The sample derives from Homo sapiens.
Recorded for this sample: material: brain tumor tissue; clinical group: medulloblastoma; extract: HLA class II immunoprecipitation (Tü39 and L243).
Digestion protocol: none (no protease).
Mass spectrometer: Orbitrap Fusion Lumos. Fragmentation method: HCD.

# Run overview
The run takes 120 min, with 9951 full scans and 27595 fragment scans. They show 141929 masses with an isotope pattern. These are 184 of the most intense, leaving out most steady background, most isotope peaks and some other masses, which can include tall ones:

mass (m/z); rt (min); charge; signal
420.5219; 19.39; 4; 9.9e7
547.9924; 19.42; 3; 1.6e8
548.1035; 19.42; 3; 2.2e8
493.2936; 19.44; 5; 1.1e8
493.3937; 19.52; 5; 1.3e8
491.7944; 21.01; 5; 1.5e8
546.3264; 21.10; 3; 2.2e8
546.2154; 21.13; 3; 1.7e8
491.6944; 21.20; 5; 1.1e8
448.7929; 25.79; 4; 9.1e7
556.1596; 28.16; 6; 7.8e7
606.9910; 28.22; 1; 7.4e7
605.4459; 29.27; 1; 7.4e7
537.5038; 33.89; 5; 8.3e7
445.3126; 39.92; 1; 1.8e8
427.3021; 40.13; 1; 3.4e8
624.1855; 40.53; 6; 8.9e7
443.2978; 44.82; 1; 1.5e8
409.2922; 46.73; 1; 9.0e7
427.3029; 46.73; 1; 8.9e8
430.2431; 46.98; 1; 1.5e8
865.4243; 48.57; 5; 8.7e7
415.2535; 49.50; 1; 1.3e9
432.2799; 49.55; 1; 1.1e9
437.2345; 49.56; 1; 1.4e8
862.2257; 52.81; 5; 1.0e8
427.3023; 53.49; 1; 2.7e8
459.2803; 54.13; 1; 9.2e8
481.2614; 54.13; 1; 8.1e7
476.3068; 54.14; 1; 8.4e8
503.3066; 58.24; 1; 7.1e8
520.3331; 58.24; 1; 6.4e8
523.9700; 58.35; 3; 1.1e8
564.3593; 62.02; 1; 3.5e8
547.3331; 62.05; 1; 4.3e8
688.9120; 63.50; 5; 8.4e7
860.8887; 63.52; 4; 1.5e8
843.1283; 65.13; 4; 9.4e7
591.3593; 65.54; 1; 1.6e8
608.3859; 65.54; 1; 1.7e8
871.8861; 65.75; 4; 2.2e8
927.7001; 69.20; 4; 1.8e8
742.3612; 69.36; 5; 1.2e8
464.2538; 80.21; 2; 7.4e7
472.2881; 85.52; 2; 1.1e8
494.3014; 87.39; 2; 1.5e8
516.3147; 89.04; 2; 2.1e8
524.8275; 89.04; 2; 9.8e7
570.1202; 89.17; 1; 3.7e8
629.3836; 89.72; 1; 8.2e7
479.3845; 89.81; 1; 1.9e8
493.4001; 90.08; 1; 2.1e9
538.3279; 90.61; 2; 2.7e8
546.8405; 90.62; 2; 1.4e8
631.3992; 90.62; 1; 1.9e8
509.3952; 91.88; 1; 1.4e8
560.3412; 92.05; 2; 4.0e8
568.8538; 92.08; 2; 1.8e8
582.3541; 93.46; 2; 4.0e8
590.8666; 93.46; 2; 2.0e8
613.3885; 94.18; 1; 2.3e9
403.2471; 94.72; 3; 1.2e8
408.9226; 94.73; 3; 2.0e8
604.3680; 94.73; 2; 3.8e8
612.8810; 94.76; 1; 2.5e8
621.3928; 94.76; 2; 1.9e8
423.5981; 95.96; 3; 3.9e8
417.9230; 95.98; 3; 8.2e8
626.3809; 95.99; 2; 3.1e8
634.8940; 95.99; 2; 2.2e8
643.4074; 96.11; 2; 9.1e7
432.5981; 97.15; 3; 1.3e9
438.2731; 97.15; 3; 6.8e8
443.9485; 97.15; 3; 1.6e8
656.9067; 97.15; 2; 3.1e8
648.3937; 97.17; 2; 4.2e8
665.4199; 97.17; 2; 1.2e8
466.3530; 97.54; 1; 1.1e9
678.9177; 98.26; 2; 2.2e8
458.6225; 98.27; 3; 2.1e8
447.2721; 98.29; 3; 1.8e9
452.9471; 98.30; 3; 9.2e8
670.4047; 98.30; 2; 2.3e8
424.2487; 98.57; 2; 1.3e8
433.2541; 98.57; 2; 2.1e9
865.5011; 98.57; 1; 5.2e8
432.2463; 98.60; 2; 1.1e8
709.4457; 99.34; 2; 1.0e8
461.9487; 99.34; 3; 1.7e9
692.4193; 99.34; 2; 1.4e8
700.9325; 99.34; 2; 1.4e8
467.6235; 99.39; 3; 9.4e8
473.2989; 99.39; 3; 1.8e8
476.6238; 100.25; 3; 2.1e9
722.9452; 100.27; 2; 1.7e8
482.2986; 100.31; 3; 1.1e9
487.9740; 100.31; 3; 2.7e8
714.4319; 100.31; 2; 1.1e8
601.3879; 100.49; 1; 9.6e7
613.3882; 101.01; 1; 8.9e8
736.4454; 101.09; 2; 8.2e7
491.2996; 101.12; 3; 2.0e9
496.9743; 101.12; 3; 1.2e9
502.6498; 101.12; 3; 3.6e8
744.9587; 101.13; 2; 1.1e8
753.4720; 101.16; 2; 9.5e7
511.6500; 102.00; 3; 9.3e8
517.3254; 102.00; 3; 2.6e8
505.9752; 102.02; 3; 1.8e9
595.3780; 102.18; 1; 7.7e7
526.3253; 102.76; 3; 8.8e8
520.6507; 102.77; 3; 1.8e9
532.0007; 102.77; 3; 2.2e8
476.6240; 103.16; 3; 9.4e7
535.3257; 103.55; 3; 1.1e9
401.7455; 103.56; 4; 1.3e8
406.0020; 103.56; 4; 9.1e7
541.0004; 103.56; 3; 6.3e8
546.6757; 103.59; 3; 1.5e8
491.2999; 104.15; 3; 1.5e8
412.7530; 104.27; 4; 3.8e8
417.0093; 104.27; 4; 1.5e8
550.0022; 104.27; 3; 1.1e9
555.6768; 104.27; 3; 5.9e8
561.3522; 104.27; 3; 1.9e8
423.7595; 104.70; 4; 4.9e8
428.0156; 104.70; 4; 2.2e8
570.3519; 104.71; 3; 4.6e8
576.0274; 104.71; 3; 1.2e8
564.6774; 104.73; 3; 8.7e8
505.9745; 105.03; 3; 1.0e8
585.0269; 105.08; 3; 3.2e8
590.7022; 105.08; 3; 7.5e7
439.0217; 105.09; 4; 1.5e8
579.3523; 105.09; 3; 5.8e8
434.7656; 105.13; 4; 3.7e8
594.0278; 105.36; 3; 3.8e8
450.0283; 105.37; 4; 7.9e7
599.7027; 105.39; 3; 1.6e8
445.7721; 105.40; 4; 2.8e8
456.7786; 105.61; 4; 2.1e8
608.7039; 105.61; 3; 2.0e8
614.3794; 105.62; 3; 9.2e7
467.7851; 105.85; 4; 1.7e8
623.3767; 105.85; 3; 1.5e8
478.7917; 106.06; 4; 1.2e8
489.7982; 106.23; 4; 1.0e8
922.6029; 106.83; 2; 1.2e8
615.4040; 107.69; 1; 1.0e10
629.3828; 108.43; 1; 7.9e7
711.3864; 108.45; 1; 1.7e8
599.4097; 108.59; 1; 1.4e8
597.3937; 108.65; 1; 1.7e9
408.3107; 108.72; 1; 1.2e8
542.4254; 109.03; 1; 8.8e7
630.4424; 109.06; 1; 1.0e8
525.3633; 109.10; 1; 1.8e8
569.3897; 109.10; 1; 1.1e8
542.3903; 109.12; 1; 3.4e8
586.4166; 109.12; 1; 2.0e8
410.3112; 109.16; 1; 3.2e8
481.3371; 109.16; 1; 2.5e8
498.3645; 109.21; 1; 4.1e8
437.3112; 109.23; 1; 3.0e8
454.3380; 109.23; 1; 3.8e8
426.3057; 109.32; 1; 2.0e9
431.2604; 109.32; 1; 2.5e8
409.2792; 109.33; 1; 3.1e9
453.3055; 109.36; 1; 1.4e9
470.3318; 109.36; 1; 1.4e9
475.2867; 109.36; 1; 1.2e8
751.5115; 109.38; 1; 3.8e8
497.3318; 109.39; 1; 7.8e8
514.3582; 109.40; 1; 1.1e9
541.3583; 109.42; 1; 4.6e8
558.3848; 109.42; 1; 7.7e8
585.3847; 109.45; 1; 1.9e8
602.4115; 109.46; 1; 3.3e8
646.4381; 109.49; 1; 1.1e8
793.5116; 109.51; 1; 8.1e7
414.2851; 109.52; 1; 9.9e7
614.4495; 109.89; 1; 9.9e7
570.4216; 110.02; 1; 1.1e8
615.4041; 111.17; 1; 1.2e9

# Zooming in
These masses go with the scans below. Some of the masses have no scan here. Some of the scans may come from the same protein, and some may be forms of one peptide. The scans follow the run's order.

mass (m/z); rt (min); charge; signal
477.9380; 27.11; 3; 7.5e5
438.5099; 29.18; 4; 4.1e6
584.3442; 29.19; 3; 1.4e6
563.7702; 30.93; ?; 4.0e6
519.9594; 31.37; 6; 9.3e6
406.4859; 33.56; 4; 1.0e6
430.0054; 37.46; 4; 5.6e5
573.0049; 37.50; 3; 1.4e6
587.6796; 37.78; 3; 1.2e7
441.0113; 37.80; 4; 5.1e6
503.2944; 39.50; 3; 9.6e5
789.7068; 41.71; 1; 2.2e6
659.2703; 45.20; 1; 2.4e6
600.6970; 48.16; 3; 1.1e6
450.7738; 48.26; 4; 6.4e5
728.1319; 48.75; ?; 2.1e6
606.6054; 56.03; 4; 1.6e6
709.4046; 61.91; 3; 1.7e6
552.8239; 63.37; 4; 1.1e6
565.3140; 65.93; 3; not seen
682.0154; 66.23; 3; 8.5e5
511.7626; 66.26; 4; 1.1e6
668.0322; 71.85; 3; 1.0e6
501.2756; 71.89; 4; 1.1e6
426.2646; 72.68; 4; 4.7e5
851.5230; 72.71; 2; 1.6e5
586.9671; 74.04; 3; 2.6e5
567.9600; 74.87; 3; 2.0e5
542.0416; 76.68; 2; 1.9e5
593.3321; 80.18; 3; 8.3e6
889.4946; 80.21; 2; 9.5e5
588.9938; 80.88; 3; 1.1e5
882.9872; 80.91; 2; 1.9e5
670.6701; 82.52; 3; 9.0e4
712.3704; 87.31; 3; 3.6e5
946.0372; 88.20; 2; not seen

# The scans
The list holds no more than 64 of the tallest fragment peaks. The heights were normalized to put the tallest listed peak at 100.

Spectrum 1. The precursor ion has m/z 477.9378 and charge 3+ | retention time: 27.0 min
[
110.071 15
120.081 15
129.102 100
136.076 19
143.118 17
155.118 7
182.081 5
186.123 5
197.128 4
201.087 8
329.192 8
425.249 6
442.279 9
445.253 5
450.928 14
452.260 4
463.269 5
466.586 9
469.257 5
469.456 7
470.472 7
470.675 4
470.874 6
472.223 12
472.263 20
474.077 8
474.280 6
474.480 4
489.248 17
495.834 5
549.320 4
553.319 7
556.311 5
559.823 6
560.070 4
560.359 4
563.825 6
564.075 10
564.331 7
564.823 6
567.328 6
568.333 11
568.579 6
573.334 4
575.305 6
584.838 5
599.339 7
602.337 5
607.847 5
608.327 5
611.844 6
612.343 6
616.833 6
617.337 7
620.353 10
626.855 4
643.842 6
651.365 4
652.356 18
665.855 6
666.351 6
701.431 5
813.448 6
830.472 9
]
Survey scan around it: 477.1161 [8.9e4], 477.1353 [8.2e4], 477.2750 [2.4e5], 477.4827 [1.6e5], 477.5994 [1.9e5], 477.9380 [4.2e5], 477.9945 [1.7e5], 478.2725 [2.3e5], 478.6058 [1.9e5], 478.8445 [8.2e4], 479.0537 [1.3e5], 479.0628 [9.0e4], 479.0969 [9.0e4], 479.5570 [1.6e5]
What each peak is: 573.334 = y5, 701.431 = y6, 830.472 = y7, 616.833 = y11^2, 652.356 = y12^2, 489.248 = b5, 602.337 = b6, 607.847 = b11^2, 201.087 = y2-NH3, 556.311 = y5-NH3, 813.448 = y7-NH3, 463.269 = y8-H2O^2, 584.838 = y11-CH4SO^2, 608.327 = y11-NH3^2, 620.353 = y12-CH4SO^2, 643.842 = y12-NH3^2, 425.249 = b5-CH4SO, 472.223 = b5-NH3, 599.339 = b11-NH3^2, 472.263 = parent-NH3^3, 617.337 = y11^2 isotope
Top hit: KAAM[+15.9949]ALEKKLNQA
Probability correct: 99%
From: Ferritin light chain (FTL, P02792)

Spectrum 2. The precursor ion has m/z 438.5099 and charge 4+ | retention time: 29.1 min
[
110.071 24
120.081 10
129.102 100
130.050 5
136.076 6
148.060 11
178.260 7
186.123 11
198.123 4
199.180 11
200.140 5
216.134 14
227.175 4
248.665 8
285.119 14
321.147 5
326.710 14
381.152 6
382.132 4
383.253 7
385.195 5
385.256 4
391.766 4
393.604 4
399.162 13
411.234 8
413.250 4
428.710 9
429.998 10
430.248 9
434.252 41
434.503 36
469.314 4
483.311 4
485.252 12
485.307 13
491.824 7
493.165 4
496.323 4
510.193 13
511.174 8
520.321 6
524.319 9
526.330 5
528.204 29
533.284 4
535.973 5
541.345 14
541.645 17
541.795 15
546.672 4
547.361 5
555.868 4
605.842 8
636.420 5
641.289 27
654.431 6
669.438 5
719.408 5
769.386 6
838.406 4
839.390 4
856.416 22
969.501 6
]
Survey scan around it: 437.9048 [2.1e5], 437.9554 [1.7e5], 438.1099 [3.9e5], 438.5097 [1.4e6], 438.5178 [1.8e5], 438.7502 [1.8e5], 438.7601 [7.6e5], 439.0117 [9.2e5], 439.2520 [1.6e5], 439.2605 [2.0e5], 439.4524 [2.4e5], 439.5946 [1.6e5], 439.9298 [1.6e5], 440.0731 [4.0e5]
What each peak is: 148.060 = y1, 285.119 = y2, 399.162 = y3, 528.204 = y4, 641.289 = y5, 321.147 = y5^2, 769.386 = y6, 385.195 = y6^2, 856.416 = y7, 428.710 = y7^2, 969.501 = y8, 485.252 = y8^2, 541.795 = y9^2, 605.842 = y10^2, 719.408 = y12^2, 541.645 = y14^3, 186.123 = b2, 541.345 = b5, 669.438 = b6, 391.766 = b7^2, 491.824 = b9^2, 555.868 = b10^2, 130.050 = y1-H2O, 381.152 = y3-H2O, 382.132 = y3-NH3, 510.193 = y4-H2O, 511.174 = y4-NH3, 838.406 = y7-H2O, 839.390 = y7-NH3, 533.284 = y9-NH3^2, 411.234 = b4-NH3, 524.319 = b5-NH3, 326.710 = b6-NH3^2, 383.253 = b7-NH3^2, 483.311 = b9-NH3^2, 547.361 = b10-NH3^2, 434.252 = parent-NH3^4, 198.123 = int. SK-H2O, 199.180 = int. II-CO, 216.134 = int. SK, 227.175 = int. II, 413.250 = int. GKNI, 469.314 = int. NIKI, 110.071 = immonium H, 434.503 = parent-NH3^4 isotope
Top hit: KGKNIKIISKIENHE
Probability correct: 99%
From: Pyruvate kinase PKM (PKM, P14618)

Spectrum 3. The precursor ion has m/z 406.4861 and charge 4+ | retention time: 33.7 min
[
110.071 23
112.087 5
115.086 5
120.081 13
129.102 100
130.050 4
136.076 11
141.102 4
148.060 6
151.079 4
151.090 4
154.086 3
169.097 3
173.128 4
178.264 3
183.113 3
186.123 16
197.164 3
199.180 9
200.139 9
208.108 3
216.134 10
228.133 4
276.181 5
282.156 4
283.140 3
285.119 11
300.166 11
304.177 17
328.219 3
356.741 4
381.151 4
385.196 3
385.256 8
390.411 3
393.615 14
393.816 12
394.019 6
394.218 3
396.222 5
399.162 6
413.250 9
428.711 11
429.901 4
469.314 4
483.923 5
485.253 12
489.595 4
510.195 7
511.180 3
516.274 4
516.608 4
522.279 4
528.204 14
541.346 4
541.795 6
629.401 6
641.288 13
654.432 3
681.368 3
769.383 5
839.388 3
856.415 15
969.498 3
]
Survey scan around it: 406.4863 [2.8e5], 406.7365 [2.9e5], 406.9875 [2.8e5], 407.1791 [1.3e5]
Relative to scan 2, this peptide measures about 128.10 Da lighter. The peaks in common include scan 2's y5, y6, y6^2, y7, y7^2, y8, y8^2 and y9^2. Moved by the same mass: that scan's b5 to 413.250 (b4 here), b6 to 541.346 (b5 here).
What each peak is: 148.060 = y1, 285.119 = y2, 399.162 = y3, 528.204 = y4, 641.288 = y5, 769.383 = y6, 385.196 = y6^2, 856.415 = y7, 428.711 = y7^2, 969.498 = y8, 485.253 = y8^2, 541.795 = y9^2, 186.123 = b2, 300.166 = b3, 413.250 = b4, 541.346 = b5, 654.432 = b6, 328.219 = b9^3, 130.050 = y1-H2O, 381.151 = y3-H2O, 510.195 = y4-H2O, 511.180 = y4-NH3, 839.388 = y7-NH3, 169.097 = b2-NH3, 282.156 = b3-H2O, 283.140 = b3-NH3, 396.222 = b4-NH3, 385.256 = a4, 200.139 = int. NI-CO, 216.134 = int. SK, 228.133 = int. NI, 469.314 = int. NIKI, 110.071 = immonium H
Top hit: GKNIKIISKIENHE
Probability correct: 99%
From: Pyruvate kinase PKM (PKM, P14618)

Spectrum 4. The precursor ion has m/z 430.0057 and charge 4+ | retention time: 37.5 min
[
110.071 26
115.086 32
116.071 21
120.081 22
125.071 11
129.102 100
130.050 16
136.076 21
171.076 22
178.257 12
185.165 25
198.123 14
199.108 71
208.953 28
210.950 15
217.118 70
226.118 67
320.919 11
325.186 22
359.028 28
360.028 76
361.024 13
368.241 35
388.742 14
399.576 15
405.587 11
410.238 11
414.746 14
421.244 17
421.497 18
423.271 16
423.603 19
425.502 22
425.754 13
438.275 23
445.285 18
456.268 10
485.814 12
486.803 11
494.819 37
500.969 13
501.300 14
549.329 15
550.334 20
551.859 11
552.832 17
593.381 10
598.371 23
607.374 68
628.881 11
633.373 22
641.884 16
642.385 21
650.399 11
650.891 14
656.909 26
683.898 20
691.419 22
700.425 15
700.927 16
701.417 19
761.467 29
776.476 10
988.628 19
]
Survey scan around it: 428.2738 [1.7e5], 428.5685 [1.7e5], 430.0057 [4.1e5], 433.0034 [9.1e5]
What each peak is: 217.118 = y2, 633.373 = b5, 761.467 = b6, 445.285 = b7^2, 988.628 = b8, 494.819 = b8^2, 607.374 = b10^2, 656.909 = b11^2, 438.275 = b11^3, 700.425 = b12^2, 500.969 = b13^3, 199.108 = y2-H2O, 485.814 = b8-H2O^2, 598.371 = b10-H2O^2, 691.419 = b12-H2O^2, 185.165 = a2, 425.502 = parent-H2O^4, 325.186 = int. VPQ, 136.076 = immonium Y, 425.754 = parent-H2O^4 isotope, 501.300 = b13^3 isotope, 700.927 = b12^2 isotope
Top hit: LVRYTKKVPQVSTPT
Probability correct: 99%
From: Albumin (ALB, P02768)

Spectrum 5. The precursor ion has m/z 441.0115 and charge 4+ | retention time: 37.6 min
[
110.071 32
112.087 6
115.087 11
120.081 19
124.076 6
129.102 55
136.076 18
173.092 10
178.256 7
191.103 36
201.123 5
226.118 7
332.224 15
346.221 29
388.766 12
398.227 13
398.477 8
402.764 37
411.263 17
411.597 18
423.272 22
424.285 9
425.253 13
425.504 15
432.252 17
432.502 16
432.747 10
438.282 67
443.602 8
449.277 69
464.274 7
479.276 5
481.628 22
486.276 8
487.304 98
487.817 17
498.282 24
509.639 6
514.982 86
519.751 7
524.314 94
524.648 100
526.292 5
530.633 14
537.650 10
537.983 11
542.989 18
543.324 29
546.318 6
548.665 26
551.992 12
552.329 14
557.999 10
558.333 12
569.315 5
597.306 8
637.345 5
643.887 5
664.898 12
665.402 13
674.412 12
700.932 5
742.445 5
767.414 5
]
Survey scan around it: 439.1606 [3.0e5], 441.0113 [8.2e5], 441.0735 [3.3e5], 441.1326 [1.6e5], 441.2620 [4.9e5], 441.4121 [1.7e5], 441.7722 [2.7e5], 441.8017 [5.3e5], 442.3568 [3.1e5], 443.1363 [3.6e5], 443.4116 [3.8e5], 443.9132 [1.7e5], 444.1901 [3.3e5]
What each peak is: 191.103 = y2, 346.221 = b6^2, 402.764 = b7^2, 438.282 = b8^2, 487.817 = b9^2, 411.263 = b11^3, 449.277 = b12^3, 481.628 = b13^3, 524.314 = b14^3, 557.999 = b15^3, 173.092 = y2-H2O, 464.274 = b4-NH3, 674.412 = b6-NH3, 664.898 = b12-NH3^2, 112.087 = immonium R-NH3, 411.597 = b11^3 isotope, 524.648 = b14^3 isotope, 558.333 = b15^3 isotope, 665.402 = b12-NH3^2 isotope
Top hit: RPRAPIIAVTRNPQTA
Probability correct: 99%
From: Pyruvate kinase PKM (PKM, P14618)

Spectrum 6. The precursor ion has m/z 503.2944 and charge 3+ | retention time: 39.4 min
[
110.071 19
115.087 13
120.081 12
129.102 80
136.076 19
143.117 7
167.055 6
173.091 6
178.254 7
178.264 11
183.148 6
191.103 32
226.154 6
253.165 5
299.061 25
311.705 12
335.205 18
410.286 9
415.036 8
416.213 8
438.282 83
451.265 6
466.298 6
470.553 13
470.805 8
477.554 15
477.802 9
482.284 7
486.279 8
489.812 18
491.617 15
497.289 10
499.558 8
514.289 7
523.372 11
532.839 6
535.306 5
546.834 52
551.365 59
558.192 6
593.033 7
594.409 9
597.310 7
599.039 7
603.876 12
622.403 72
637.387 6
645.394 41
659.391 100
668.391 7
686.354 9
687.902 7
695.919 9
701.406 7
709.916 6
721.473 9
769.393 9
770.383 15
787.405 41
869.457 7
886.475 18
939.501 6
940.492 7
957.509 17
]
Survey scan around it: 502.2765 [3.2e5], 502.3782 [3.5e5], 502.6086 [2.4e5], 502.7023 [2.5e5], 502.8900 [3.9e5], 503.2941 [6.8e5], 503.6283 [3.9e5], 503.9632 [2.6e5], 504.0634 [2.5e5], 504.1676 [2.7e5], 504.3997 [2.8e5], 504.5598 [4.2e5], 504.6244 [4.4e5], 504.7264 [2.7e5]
What each peak is: 191.103 = y2, 416.213 = y4, 686.354 = y6, 787.405 = y7, 886.475 = y8, 957.509 = y9, 438.282 = b4, 551.365 = b5, 622.403 = b6, 311.705 = b6^2, 721.473 = b7, 489.812 = b9^2, 546.834 = b10^2, 659.391 = b12^2, 709.916 = b13^2, 173.091 = y2-H2O, 769.393 = y7-H2O, 770.383 = y7-NH3, 939.501 = y9-H2O, 940.492 = y9-NH3, 701.406 = b13-NH3^2, 410.286 = a4, 523.372 = a5, 594.409 = a6, 497.289 = parent-H2O^3
Top hit: RAPIIAVTRNPQTA
Probability correct: 99%
From: Pyruvate kinase PKM (PKM, P14618)

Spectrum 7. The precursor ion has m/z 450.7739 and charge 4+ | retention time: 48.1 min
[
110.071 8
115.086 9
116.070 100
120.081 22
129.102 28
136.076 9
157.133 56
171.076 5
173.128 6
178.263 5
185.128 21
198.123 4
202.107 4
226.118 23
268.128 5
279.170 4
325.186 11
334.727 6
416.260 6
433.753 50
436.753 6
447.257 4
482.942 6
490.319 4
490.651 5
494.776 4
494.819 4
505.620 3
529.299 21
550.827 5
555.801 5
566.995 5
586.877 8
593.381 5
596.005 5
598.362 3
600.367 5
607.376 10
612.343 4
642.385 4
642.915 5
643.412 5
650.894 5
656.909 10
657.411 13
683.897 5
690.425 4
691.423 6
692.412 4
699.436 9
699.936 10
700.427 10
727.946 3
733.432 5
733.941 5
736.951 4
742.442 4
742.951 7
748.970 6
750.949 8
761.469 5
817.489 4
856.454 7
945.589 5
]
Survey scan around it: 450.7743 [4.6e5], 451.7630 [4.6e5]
What each peak is: 116.070 = y1, 185.128 = b2, 817.489 = b7, 945.589 = b8, 586.877 = b10^2, 699.436 = b12^2, 748.970 = b13^2, 690.425 = b12-H2O^2, 157.133 = a2, 325.186 = int. VPQ, 136.076 = immonium Y, 699.936 = b12^2 isotope
Top hit: ALLVRYTKKVPQVSTP
Probability correct: 90%
From: Albumin (ALB, P02768)

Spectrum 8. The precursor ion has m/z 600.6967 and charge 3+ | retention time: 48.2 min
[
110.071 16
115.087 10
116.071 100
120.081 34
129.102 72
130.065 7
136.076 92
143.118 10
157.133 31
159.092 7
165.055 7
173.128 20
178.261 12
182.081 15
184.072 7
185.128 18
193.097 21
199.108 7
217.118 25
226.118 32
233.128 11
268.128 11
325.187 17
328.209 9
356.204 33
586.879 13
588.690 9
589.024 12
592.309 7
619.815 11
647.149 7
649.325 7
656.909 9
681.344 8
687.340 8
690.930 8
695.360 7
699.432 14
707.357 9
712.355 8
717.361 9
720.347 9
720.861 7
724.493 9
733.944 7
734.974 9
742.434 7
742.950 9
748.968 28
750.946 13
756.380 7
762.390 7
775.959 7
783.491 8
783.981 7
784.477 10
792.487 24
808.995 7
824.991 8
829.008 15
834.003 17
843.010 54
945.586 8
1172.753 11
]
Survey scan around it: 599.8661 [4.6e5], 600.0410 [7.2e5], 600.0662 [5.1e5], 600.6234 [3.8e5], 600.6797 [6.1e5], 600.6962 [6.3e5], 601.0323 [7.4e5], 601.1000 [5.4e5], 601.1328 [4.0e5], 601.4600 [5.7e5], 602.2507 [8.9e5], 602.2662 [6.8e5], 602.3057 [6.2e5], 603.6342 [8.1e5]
The same neutral mass as scan 7, at another charge and at about the same time. Shared peaks include that scan's b2, b8, b10^2, b12^2, b13^2 and y1.
What each peak is: 116.071 = y1, 217.118 = y2, 185.128 = b2, 945.586 = b8, 1172.753 = b10, 586.879 = b10^2, 699.432 = b12^2, 748.968 = b13^2, 792.487 = b14^2, 843.010 = b15^2, 199.108 = y2-H2O, 834.003 = b15-H2O^2, 157.133 = a2, 226.118 = int. PQ, 325.187 = int. VPQ, 136.076 = immonium Y
Top hit: ALLVRYTKKVPQVSTP
Probability correct: 90%
From: Albumin (ALB, P02768)

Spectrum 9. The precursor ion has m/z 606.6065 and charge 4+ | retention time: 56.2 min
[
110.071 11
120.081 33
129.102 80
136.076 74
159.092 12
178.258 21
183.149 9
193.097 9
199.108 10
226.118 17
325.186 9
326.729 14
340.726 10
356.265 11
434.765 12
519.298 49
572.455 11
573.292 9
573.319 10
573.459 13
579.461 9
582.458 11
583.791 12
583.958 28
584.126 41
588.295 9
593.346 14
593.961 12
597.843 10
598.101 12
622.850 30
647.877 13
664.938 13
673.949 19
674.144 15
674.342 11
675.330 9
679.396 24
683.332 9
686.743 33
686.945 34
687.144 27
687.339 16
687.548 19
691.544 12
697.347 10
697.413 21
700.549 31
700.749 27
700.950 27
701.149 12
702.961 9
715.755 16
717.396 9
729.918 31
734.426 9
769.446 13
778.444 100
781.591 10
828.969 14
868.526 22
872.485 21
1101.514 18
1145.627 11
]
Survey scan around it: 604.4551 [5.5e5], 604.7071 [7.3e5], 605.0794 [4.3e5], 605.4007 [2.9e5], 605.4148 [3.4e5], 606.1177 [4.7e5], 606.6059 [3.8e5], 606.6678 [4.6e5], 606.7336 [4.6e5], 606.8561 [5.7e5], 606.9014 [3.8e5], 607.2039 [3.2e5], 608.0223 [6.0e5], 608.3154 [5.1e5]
What each peak is: 1145.627 = y11, 573.319 = y11^2, 622.850 = y12^2, 679.396 = y13^2, 729.918 = y14^2, 778.444 = y15^2, 519.298 = y15^3, 828.969 = y16^2, 872.485 = y17^2, 129.102 = b2^2, 356.265 = b3, 340.726 = b6^2, 868.526 = b8, 434.765 = b8^2, 769.446 = y15-H2O^2, 325.186 = int. VPQ
Top hit: KKVPQVSTPTLVEVSRNLGKVGS
Probability correct: 90%
From: Albumin (ALB, P02768)

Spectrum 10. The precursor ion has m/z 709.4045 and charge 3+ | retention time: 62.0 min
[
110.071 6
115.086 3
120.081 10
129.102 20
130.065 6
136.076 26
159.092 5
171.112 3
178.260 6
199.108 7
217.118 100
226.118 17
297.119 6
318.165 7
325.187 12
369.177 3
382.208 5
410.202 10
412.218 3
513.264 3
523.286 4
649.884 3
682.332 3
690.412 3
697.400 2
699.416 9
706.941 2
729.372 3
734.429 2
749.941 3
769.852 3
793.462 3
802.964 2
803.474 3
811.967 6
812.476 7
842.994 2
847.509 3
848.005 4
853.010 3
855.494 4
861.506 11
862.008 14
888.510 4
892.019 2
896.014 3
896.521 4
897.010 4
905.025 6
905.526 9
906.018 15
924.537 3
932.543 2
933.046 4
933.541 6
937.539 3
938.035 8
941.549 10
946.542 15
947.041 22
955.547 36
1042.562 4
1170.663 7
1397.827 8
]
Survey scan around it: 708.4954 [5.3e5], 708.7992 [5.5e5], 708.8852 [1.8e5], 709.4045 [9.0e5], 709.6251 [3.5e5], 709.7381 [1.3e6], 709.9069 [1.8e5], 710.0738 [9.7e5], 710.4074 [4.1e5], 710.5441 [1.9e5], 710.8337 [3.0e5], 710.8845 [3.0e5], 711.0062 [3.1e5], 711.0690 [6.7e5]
Compared with scan 4, the neutral mass is about 409.20 Da heavier. Shared peaks include that scan's y2. Moved by the same mass, divided by the ion's charge: that scan's b5 to 1042.562 (b9 here), b6 to 1170.663 (b10 here), b7^2 to 649.884 (b11^2 here), b8 to 1397.827 (b12 here), b8^2 to 699.416 (b12^2 here).
What each peak is: 217.118 = y2, 318.165 = y3, 729.372 = y7, 297.119 = b3, 410.202 = b4, 523.286 = b5, 1042.562 = b9, 1170.663 = b10, 649.884 = b11^2, 1397.827 = b12, 699.416 = b12^2, 811.967 = b14^2, 861.506 = b15^2, 905.025 = b16^2, 955.547 = b17^2, 199.108 = y2-H2O, 793.462 = y14-H2O^2, 690.412 = b12-H2O^2, 802.964 = b14-H2O^2, 896.014 = b16-H2O^2, 946.542 = b17-H2O^2, 947.041 = b17-NH3^2, 382.208 = a4, 226.118 = int. PQ, 325.187 = int. VPQ, 412.218 = int. PQVS, 513.264 = int. PQVST, 136.076 = immonium Y, 812.476 = b14^2 isotope, 862.008 = b15^2 isotope, 896.521 = b16-H2O^2 isotope, 905.526 = b16^2 isotope
Top hit: [-17.0265]-QNALLVRYTKKVPQVSTPT
Probability correct: 99%
From: Albumin (ALB, P02768)

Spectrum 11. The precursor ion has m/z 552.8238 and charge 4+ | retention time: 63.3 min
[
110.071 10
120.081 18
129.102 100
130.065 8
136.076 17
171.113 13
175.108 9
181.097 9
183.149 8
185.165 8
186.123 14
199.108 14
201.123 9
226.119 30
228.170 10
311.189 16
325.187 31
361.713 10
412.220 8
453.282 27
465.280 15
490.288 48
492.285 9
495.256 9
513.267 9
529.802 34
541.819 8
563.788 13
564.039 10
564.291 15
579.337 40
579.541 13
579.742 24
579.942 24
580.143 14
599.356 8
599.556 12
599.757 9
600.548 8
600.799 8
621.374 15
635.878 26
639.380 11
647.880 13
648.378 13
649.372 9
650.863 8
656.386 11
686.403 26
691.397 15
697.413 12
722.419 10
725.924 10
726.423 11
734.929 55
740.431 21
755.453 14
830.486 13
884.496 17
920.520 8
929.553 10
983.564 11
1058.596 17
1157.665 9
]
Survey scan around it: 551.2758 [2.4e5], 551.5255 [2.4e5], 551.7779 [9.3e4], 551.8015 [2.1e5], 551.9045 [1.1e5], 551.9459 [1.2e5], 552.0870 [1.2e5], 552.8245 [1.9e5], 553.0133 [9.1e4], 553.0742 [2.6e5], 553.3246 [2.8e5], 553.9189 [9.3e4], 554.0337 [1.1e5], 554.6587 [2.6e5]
What each peak is: 175.108 = y2, 830.486 = y8, 929.553 = y9, 465.280 = y9^2, 1058.596 = y10, 529.802 = y10^2, 1157.665 = y11, 579.337 = y11^2, 635.878 = y12^2, 686.403 = y13^2, 734.929 = y14^2, 490.288 = y14^3, 228.170 = b2, 453.282 = b4, 639.380 = b6, 740.431 = b7, 726.423 = y7-NH3, 725.924 = y14-H2O^2, 621.374 = b6-H2O, 311.189 = b6-H2O^2, 722.419 = b7-H2O, 361.713 = b7-H2O^2, 920.520 = b9-H2O, 171.113 = int. LG, 181.097 = int. TP-H2O, 186.123 = int. GK, 199.108 = int. TP, 226.119 = int. PQ, 325.187 = int. VPQ, 412.220 = int. PQVS, 513.267 = int. PQVST
Top hit: KVPQVSTPTLVEVSRNLGKVG
Probability correct: 99%
From: Albumin (ALB, P02768)

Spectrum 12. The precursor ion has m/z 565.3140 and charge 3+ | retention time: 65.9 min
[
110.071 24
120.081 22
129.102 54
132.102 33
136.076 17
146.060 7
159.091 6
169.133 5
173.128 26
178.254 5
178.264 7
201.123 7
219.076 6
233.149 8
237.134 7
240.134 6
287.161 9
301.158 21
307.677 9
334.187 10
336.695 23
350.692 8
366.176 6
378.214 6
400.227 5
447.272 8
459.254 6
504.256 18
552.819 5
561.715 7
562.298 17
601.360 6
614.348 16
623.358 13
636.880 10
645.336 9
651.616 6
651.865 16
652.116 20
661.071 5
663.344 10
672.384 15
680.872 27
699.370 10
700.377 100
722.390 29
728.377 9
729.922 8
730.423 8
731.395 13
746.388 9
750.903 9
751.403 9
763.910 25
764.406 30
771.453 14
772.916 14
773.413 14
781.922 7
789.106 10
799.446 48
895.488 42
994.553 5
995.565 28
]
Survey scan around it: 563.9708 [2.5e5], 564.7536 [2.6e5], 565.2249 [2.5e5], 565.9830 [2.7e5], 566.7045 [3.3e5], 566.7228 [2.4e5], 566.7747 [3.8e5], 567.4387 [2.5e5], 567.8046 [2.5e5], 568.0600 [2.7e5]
What each peak is: 132.102 = y1, 233.149 = y2, 699.370 = y6, 895.488 = y8, 994.553 = y9, 504.256 = b4, 301.158 = b5^2, 700.377 = b6, 350.692 = b6^2, 799.446 = b7, 400.227 = b7^2, 995.565 = b9, 623.358 = b11^2, 680.872 = b12^2, 731.395 = b13^2, 781.922 = b14^2, 614.348 = b11-H2O^2, 722.390 = b13-H2O^2, 772.916 = b14-H2O^2, 773.413 = b14-NH3^2, 672.384 = a6, 771.453 = a7, 237.134 = int. VH, 334.187 = int. PVH, 366.176 = int. HLD, 447.272 = int. PVHL, 562.298 = int. PVHLD, 663.344 = int. PVHLDT, 110.071 = immonium H, 136.076 = immonium Y
Top hit: SPRYPVVPVHLDTTI
Probability correct: 99%
From: Eosinophil cationic protein (RNASE3, P12724)

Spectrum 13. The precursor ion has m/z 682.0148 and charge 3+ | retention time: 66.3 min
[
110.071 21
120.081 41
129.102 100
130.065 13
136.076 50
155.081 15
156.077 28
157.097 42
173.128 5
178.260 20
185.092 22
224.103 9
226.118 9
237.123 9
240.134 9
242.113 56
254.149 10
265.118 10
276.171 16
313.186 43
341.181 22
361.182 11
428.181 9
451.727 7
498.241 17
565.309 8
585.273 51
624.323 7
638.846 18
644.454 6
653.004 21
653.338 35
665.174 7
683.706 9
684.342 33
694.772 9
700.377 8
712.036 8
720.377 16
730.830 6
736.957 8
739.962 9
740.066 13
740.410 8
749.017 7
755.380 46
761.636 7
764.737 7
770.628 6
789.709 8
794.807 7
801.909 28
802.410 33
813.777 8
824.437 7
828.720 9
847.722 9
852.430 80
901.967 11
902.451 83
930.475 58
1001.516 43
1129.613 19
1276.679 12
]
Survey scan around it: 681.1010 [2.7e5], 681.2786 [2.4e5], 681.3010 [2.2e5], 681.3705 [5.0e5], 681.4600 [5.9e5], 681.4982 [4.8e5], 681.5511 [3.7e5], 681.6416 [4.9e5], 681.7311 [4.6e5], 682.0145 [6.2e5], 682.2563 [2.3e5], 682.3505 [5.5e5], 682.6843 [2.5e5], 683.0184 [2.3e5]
What each peak is: 361.182 = y3, 498.241 = y4, 585.273 = y5, 684.342 = y6, 755.380 = y7, 902.451 = y8, 451.727 = y8^2, 1001.516 = y9, 1129.613 = y10, 565.309 = y10^2, 1276.679 = y11, 638.846 = y11^2, 720.377 = y12^2, 801.909 = y13^2, 852.430 = y14^2, 901.967 = y15^2, 930.475 = y16^2, 653.004 = y17^3, 185.092 = b2, 242.113 = b3, 341.181 = b4, 224.103 = b3-H2O, 157.097 = a2, 313.186 = a4, 155.081 = int. PG, 237.123 = int. TY-CO, 254.149 = int. PGV, 265.118 = int. TY, 276.171 = int. FK, 428.181 = int. TYY, 110.071 = immonium H, 120.081 = immonium F, 136.076 = immonium Y, 653.338 = y17^3 isotope, 802.410 = y13^2 isotope
Top hit: SPGVTYYFKVFAVSHGRE
Probability correct: 99%
From: Fibronectin (FN1, P02751)

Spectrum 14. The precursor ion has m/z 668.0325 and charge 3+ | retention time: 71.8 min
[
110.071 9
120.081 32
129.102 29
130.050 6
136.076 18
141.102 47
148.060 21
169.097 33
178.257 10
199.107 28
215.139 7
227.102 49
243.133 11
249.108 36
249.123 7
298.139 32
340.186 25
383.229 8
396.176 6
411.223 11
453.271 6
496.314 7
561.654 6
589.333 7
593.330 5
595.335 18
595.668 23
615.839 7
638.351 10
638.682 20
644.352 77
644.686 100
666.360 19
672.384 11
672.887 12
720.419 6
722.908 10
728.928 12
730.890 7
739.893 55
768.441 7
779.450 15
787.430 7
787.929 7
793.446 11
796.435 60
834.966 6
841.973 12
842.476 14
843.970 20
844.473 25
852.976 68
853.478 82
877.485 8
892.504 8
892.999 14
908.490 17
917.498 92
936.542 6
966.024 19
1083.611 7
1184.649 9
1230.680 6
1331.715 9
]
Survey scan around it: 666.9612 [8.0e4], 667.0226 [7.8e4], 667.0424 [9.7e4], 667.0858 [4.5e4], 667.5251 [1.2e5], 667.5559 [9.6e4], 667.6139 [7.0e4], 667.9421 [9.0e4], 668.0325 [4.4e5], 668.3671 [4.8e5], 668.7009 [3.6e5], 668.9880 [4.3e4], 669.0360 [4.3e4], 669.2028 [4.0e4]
What each peak is: 148.060 = y1, 249.108 = y2, 396.176 = y3, 1184.649 = y10, 1331.715 = y11, 666.360 = y11^2, 739.893 = y12^2, 796.435 = y13^2, 852.976 = y14^2, 917.498 = y15^2, 966.024 = y16^2, 644.352 = y16^3, 169.097 = b2, 298.139 = b3, 411.223 = b4, 768.441 = b13^2, 877.485 = b15^2, 130.050 = y1-H2O, 730.890 = y12-H2O^2, 787.430 = y13-H2O^2, 843.970 = y14-H2O^2, 908.490 = y15-H2O^2, 141.102 = a2, 383.229 = a4, 199.107 = int. PE-CO, 215.139 = int. EL-CO, 227.102 = int. PE, 243.133 = int. EL, 249.123 = int. FT, 340.186 = int. PEL, 453.271 = int. PELL, 120.081 = immonium F, 136.076 = immonium Y, 644.686 = y16^3 isotope, 787.929 = y13-H2O^2 isotope, 844.473 = y14-H2O^2 isotope, 853.478 = y14^2 isotope
Top hit: APELLFFAKRYKAAFTE
Probability correct: 99%
From: Albumin (ALB, P02768)

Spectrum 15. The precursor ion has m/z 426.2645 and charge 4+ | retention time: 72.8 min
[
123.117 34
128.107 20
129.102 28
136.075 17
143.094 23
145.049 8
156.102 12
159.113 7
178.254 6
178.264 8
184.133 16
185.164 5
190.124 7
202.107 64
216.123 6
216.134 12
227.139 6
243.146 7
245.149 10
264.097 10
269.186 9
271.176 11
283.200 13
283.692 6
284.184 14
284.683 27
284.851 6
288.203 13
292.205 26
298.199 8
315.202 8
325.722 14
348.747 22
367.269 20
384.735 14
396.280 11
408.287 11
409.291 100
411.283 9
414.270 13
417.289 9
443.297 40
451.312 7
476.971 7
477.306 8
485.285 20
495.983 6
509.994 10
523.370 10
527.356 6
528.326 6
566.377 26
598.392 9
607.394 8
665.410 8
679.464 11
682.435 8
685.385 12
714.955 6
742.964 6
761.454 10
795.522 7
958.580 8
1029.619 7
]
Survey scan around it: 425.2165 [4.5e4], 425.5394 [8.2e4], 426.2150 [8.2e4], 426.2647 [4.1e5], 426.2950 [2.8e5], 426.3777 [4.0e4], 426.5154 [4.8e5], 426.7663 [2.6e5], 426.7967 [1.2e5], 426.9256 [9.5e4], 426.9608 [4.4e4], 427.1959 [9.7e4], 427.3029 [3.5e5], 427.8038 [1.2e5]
What each peak is: 315.202 = b3, 414.270 = b4, 527.356 = b5, 598.392 = b6, 761.454 = b7, 742.964 = b13^2, 159.113 = a2, 136.075 = immonium Y
Top hit: VSKVIAYLKRLVNAAG
Probability correct: 90%
From: Secretogranin-2 (SCG2, P13521)

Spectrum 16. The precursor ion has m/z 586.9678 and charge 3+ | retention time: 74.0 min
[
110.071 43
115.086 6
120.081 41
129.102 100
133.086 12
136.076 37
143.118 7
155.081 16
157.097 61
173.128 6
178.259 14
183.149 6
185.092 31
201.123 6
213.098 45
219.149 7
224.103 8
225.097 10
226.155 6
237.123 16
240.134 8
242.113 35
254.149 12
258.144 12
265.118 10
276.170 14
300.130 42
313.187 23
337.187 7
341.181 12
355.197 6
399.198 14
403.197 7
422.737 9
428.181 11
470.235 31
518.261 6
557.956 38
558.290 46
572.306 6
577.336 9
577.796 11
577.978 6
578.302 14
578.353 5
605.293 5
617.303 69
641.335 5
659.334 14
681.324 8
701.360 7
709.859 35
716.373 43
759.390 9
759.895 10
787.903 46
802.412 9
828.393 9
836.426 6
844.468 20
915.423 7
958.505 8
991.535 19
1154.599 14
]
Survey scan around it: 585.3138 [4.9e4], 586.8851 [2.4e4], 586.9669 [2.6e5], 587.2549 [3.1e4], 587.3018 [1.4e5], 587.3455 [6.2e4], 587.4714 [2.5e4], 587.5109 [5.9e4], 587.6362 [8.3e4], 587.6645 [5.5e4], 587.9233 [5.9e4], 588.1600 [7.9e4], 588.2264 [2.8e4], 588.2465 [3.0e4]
Compared with scan 13, this peptide measures about 285.14 Da lighter. Shared peaks include scan 13's b2, b3 and b4. Moved by the same mass: that scan's y4 to 213.098 (y2 here), y5 to 300.130 (y3 here), y6 to 399.198 (y4 here), y7 to 470.235 (y5 here), y8 to 617.303 (y6 here).
What each peak is: 213.098 = y2, 300.130 = y3, 399.198 = y4, 470.235 = y5, 617.303 = y6, 716.373 = y7, 844.468 = y8, 422.737 = y8^2, 991.535 = y9, 1154.599 = y10, 659.334 = y11^2, 709.859 = y12^2, 759.390 = y13^2, 787.903 = y14^2, 836.426 = y15^2, 557.956 = y15^3, 185.092 = b2, 242.113 = b3, 341.181 = b4, 605.293 = b6, 915.423 = b8, 224.103 = b3-H2O, 157.097 = a2, 313.187 = a4, 155.081 = int. PG, 173.128 = int. VT-CO, 201.123 = int. VT, 225.097 = int. SH, 237.123 = int. TY-CO, 240.134 = int. GVT-H2O, 254.149 = int. PGV, 258.144 = int. GVT, 265.118 = int. TY, 276.170 = int. FK, 355.197 = int. PGVT, 428.181 = int. TYY, 518.261 = int. PGVTY, 681.324 = int. PGVTYY, 110.071 = immonium H, 120.081 = immonium F, 136.076 = immonium Y, 558.290 = y15^3 isotope, 759.895 = y13^2 isotope
Top hit: SPGVTYYFKVFAVSHG
Probability correct: 99%
From: Fibronectin (FN1, P02751)

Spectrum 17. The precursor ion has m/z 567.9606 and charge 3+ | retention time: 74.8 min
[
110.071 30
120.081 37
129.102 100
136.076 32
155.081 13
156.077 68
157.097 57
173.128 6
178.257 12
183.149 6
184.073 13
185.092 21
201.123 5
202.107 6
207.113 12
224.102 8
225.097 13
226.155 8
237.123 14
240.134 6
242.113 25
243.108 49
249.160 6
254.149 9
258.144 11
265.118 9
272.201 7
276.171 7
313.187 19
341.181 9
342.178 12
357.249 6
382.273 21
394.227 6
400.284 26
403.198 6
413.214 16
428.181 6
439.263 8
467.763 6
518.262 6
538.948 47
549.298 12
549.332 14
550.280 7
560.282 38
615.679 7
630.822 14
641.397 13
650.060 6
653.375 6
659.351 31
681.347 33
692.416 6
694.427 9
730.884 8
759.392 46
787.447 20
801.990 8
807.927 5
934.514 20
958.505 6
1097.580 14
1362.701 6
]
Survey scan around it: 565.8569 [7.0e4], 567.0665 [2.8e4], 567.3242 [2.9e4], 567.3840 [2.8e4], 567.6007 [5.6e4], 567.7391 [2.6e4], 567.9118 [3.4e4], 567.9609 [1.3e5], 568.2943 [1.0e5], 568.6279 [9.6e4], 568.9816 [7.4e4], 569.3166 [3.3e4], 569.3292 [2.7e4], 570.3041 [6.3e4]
Compared with scan 16, this peptide measures about 57.02 Da lighter. Shared peaks include scan 16's b2, b3 and b4. Moved by the same mass: scan 16's y2 to 156.077 (y1 here), y3 to 243.108 (y2 here), y4 to 342.178 (y3 here), y5 to 413.214 (y4 here), y6 to 560.282 (y5 here).
What each peak is: 156.077 = y1, 243.108 = y2, 342.178 = y3, 413.214 = y4, 207.113 = y4^2, 560.282 = y5, 659.351 = y6, 787.447 = y7, 394.227 = y7^2, 934.514 = y8, 467.763 = y8^2, 1097.580 = y9, 549.298 = y9^2, 630.822 = y10^2, 681.347 = y11^2, 730.884 = y12^2, 759.392 = y13^2, 807.927 = y14^2, 538.948 = y14^3, 185.092 = b2, 242.113 = b3, 341.181 = b4, 225.097 = y2-H2O, 224.102 = b3-H2O, 157.097 = a2, 313.187 = a4, 155.081 = int. PG, 173.128 = int. VT-CO, 201.123 = int. VT, 237.123 = int. TY-CO, 240.134 = int. GVT-H2O, 254.149 = int. PGV, 258.144 = int. GVT, 265.118 = int. TY, 276.171 = int. FK, 428.181 = int. TYY, 518.262 = int. PGVTY, 110.071 = immonium H, 120.081 = immonium F, 136.076 = immonium Y
Top hit: SPGVTYYFKVFAVSH
Probability correct: 99%
From: Fibronectin (FN1, P02751)

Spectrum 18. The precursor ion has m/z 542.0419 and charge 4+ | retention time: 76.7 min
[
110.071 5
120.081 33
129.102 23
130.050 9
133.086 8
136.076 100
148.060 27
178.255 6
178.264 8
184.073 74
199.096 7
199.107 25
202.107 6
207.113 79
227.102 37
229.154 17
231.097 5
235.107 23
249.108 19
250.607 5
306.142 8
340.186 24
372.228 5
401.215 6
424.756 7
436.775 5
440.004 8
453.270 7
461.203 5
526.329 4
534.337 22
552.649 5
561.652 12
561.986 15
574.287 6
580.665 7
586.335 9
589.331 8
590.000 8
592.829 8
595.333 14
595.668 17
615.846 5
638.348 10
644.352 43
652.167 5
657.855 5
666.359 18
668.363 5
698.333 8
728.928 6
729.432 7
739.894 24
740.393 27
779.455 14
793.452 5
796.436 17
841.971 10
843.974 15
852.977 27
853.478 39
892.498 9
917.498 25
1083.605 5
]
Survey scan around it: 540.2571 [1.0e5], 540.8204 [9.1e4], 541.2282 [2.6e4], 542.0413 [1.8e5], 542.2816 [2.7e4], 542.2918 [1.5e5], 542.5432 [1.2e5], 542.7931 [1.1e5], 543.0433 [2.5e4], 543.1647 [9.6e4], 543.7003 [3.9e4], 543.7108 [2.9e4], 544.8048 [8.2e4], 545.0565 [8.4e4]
Relative to scan 14, the neutral mass is about 163.06 Da heavier. The peaks in common include that scan's y1, y2, y11^2, y12^2, y13^2, y14^2, y15^2 and y16^3. Shifted by that mass: scan 14's b3 to 461.203 (b4 here), b4 to 574.287 (b5 here).
What each peak is: 148.060 = y1, 249.108 = y2, 592.829 = y10^2, 666.359 = y11^2, 739.894 = y12^2, 796.436 = y13^2, 852.977 = y14^2, 917.498 = y15^2, 644.352 = y16^3, 235.107 = b2, 461.203 = b4, 574.287 = b5, 130.050 = y1-H2O, 231.097 = y2-H2O, 843.974 = y14-H2O^2, 207.113 = a2, 199.107 = int. PE-CO, 227.102 = int. PE, 340.186 = int. PEL, 453.270 = int. PELL, 120.081 = immonium F, 136.076 = immonium Y, 740.393 = y12^2 isotope, 853.478 = y14^2 isotope
Top hit: YAPELLFFAKRYKAAFTE
Probability correct: 99%
From: Albumin (ALB, P02768)

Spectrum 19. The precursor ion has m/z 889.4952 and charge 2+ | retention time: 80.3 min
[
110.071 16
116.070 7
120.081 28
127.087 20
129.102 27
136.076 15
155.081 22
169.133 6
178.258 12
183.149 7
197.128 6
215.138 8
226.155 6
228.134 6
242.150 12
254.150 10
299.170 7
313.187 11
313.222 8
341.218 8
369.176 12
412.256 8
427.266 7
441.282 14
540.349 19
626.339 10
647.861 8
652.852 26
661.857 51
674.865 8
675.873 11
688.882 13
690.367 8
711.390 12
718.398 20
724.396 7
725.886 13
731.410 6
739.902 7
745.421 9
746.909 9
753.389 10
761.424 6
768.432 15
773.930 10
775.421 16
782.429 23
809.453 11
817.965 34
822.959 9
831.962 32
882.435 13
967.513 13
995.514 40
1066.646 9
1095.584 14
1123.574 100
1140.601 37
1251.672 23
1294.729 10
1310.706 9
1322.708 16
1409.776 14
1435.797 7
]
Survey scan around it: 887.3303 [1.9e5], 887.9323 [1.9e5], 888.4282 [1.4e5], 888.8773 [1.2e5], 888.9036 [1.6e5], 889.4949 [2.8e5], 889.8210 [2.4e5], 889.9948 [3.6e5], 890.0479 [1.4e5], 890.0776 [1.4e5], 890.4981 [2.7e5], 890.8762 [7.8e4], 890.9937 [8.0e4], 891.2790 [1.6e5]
What each peak is: 116.070 = y1, 215.138 = y2, 155.081 = b2, 254.150 = b3, 369.176 = b4, 753.389 = b7, 882.435 = b8, 995.514 = b9, 1123.574 = b10, 1251.672 = b11, 626.339 = b11^2, 1322.708 = b12, 661.857 = b12^2, 1435.797 = b13, 718.398 = b13^2, 746.909 = b14^2, 782.429 = b15^2, 831.962 = b16^2, 197.128 = y2-H2O, 652.852 = b12-H2O^2, 822.959 = b16-H2O^2, 127.087 = a2, 226.155 = a3, 1095.584 = a10, 228.134 = int. GAV, 242.150 = int. LQ, 313.187 = int. AIGA, 313.222 = int. KAI, 341.218 = int. IGAV, 441.282 = int. LQKA
Top hit: GPVDEVRELQKAIGAVP
Probability correct: 99%
From: Cathepsin D (CTSD, P07339)

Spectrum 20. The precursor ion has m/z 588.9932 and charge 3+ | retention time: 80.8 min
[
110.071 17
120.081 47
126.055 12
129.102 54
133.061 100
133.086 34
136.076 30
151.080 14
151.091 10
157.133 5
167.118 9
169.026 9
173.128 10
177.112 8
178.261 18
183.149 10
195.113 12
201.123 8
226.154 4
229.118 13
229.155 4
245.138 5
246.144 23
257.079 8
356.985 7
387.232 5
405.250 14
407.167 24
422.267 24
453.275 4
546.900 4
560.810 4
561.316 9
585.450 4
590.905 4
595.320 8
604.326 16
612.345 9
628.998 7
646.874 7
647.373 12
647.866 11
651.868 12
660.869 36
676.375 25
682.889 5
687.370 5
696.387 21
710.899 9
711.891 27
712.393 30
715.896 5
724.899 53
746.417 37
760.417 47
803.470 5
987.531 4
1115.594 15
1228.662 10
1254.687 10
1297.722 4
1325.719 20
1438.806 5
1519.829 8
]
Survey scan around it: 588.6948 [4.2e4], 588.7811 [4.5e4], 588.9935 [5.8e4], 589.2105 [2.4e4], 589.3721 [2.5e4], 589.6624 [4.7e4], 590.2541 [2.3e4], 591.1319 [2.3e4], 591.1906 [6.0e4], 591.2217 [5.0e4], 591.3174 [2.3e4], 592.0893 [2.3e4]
What each peak is: 133.061 = y1, 246.144 = y2, 195.113 = b2, 405.250 = b4, 560.810 = b10^2, 604.326 = b11^2, 660.869 = b12^2, 696.387 = b13^2, 724.899 = b14^2, 1519.829 = b15, 760.417 = b15^2, 229.118 = y2-NH3, 595.320 = b11-H2O^2, 651.868 = b12-H2O^2, 715.896 = b14-H2O^2, 167.118 = a2, 173.128 = int. SL-CO, 201.123 = int. SL, 120.081 = immonium F
Top hit: PPPLPTRVDFSLAGALN
Probability correct: 99%
From: Glial fibrillary acidic protein (GFAP, P14136)

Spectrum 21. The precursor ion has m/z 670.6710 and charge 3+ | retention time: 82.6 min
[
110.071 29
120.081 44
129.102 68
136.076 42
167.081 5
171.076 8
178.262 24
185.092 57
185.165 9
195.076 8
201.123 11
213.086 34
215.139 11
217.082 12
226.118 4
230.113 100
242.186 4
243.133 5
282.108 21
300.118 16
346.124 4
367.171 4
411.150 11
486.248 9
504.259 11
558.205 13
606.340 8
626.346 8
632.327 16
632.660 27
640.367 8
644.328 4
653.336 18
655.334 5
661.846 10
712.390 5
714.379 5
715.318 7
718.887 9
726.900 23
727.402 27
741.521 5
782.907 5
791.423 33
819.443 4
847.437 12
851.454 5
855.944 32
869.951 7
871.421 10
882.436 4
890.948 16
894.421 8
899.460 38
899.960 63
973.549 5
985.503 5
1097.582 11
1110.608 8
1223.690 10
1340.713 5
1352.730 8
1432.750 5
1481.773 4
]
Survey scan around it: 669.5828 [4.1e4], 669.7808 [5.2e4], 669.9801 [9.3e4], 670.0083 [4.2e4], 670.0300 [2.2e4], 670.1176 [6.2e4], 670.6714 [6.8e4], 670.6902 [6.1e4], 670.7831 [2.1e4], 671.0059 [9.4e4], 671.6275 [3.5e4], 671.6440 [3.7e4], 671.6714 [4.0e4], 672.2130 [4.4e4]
What each peak is: 230.113 = y2, 367.171 = y3, 715.318 = y6, 871.421 = y7, 1097.582 = y9, 726.900 = y12^2, 791.423 = y13^2, 855.944 = y14^2, 899.460 = y15^2, 632.327 = y16^3, 213.086 = b2, 300.118 = b3, 558.205 = b5, 890.948 = b15^2, 661.846 = y11-NH3^2, 782.907 = y13-NH3^2, 847.437 = y14-NH3^2, 195.076 = b2-H2O, 282.108 = b3-H2O, 411.150 = b4-H2O, 882.436 = b15-NH3^2, 185.092 = a2, 215.139 = int. EI-CO, 217.082 = int. SE, 243.133 = int. EI, 346.124 = int. SEE, 110.071 = immonium H, 136.076 = immonium Y, 632.660 = y16^3 isotope, 727.402 = y12^2 isotope, 899.960 = y15^2 isotope
Top hit: DPSEEIEILLRYGQHPN
Probability correct: 99%
From: Ribosomal protein S6 kinase alpha-1 (RPS6KA1, Q15418) (or a close relative)

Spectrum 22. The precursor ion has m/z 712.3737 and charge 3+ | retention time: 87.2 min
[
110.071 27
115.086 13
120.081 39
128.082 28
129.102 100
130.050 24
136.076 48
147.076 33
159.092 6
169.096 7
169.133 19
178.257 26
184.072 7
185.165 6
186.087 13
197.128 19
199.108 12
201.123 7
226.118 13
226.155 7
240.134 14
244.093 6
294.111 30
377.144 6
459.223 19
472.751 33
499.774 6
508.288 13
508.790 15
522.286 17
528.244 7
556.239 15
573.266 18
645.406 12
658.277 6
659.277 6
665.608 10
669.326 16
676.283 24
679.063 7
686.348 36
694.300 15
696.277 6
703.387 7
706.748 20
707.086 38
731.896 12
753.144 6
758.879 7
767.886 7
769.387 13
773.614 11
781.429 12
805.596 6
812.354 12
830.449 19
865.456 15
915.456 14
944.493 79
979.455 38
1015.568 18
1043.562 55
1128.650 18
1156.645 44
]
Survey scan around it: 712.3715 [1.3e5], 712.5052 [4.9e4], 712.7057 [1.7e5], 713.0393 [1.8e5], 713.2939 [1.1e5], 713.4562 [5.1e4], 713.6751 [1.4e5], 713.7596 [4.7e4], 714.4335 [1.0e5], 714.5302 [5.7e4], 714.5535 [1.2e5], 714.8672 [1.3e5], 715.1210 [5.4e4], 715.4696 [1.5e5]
What each peak is: 147.076 = y1, 294.111 = y2, 979.455 = y8, 830.449 = b7, 944.493 = b8, 472.751 = b8^2, 1043.562 = b9, 522.286 = b9^2, 1156.645 = b10, 130.050 = y1-NH3, 915.456 = y8-CH4SO, 1015.568 = a9, 1128.650 = a10, 377.144 = int. FDN, 459.223 = int. PVFD, 573.266 = int. PVFDN, 686.348 = int. PVFDNL, 120.081 = immonium F, 136.076 = immonium Y
Top hit: YPRISVNNVLPVFDNLM[+15.9949]Q
Probability correct: 90%
From: Cathepsin D (CTSD, P07339)

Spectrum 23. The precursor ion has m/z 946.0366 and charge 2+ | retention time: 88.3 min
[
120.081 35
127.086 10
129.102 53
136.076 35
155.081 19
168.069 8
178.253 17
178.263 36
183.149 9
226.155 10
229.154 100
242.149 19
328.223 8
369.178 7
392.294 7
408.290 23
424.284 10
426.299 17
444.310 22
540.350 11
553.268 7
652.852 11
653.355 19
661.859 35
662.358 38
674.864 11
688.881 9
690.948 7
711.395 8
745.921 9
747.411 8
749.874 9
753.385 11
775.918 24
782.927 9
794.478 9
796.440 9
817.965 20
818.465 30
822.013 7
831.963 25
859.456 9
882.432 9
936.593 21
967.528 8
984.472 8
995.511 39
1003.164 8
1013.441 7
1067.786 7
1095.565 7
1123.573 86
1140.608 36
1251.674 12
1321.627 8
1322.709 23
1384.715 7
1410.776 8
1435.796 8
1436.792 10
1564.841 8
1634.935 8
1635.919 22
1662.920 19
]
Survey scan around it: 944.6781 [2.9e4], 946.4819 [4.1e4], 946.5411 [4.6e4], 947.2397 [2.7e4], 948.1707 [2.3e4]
Against scan 19, this peptide measures about 113.08 Da heavier. Shared peaks include scan 19's b8, b9, b10, b11, b12, b12^2, b13 and b16^2. Moved by the same mass: scan 19's y1 to 229.154 (y2 here), y2 to 328.223 (y3 here).
What each peak is: 229.154 = y2, 328.223 = y3, 155.081 = b2, 369.178 = b4, 753.385 = b7, 882.432 = b8, 995.511 = b9, 1123.573 = b10, 1251.674 = b11, 1322.709 = b12, 661.859 = b12^2, 1435.796 = b13, 1662.920 = b16, 831.963 = b16^2, 652.852 = b12-H2O^2, 127.086 = a2, 226.155 = a3, 242.149 = int. AIG, 662.358 = b12^2 isotope, 1436.792 = b13 isotope
Top hit: GPVDEVRELQKAIGAVPL
Probability correct: 99%
From: Cathepsin D (CTSD, P07339)

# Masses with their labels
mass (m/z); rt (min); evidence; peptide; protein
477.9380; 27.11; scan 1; KAAM[+15.9949]ALEKKLNQA; FTL
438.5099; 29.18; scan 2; KGKNIKIISKIENHE; PKM
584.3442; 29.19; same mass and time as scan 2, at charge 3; KGKNIKIISKIENHE; PKM
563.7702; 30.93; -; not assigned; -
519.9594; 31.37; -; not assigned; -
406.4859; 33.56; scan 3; GKNIKIISKIENHE; PKM
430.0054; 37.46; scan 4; LVRYTKKVPQVSTPT; ALB
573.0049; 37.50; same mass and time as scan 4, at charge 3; LVRYTKKVPQVSTPT; ALB
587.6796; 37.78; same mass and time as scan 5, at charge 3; RPRAPIIAVTRNPQTA; PKM
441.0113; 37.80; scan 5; RPRAPIIAVTRNPQTA; PKM
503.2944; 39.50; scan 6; RAPIIAVTRNPQTA; PKM
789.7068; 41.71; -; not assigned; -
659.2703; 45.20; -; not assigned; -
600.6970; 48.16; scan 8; ALLVRYTKKVPQVSTP; ALB
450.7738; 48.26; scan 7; ALLVRYTKKVPQVSTP; ALB
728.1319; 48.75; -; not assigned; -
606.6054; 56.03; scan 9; KKVPQVSTPTLVEVSRNLGKVGS; ALB
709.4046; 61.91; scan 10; [-17.0265]-QNALLVRYTKKVPQVSTPT; ALB
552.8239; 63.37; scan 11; KVPQVSTPTLVEVSRNLGKVG; ALB
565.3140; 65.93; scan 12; SPRYPVVPVHLDTTI; RNASE3
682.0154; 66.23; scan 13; SPGVTYYFKVFAVSHGRE; FN1
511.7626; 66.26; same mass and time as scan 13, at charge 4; SPGVTYYFKVFAVSHGRE; FN1
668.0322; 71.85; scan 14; APELLFFAKRYKAAFTE; ALB
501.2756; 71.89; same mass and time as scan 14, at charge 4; APELLFFAKRYKAAFTE; ALB
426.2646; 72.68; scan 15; VSKVIAYLKRLVNAAG; SCG2
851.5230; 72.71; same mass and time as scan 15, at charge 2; VSKVIAYLKRLVNAAG; SCG2
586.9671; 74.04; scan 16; SPGVTYYFKVFAVSHG; FN1
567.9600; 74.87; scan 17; SPGVTYYFKVFAVSH; FN1
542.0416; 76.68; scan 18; YAPELLFFAKRYKAAFTE; ALB
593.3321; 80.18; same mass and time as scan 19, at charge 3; GPVDEVRELQKAIGAVP; CTSD
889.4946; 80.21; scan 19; GPVDEVRELQKAIGAVP; CTSD
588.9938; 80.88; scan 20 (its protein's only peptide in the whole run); PPPLPTRVDFSLAGALN; GFAP (rests on one peptide)
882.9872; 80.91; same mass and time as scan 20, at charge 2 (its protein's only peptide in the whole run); PPPLPTRVDFSLAGALN; GFAP (rests on one peptide)
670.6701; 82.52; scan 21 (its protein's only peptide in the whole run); DPSEEIEILLRYGQHPN; RPS6KA1 (or a close relative) (rests on one peptide)
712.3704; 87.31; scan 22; YPRISVNNVLPVFDNLM[+15.9949]Q; CTSD
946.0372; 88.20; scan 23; GPVDEVRELQKAIGAVPL; CTSD

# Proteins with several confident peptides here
- Scans 2, 3, 5 and 6: 4 peptides of Pyruvate kinase PKM (PKM, P14618). These scans cover residues 261-275 and 445-460 of its 531 residues.
- Scans 4, 7, 8, 9, 10, 11, 14 and 18: 7 peptides of Albumin (ALB, P02768). These scans cover residues 174-191 and 428-459 of its 609 residues.
- Scans 13, 16 and 17: 3 peptides of Fibronectin (FN1, P02751). These scans cover residues 968-985 of its 2477 residues.
- Scans 19, 22 and 23: 3 peptides of Cathepsin D (CTSD, P07339). These scans cover residues 203-220 and 303-320 of its 412 residues.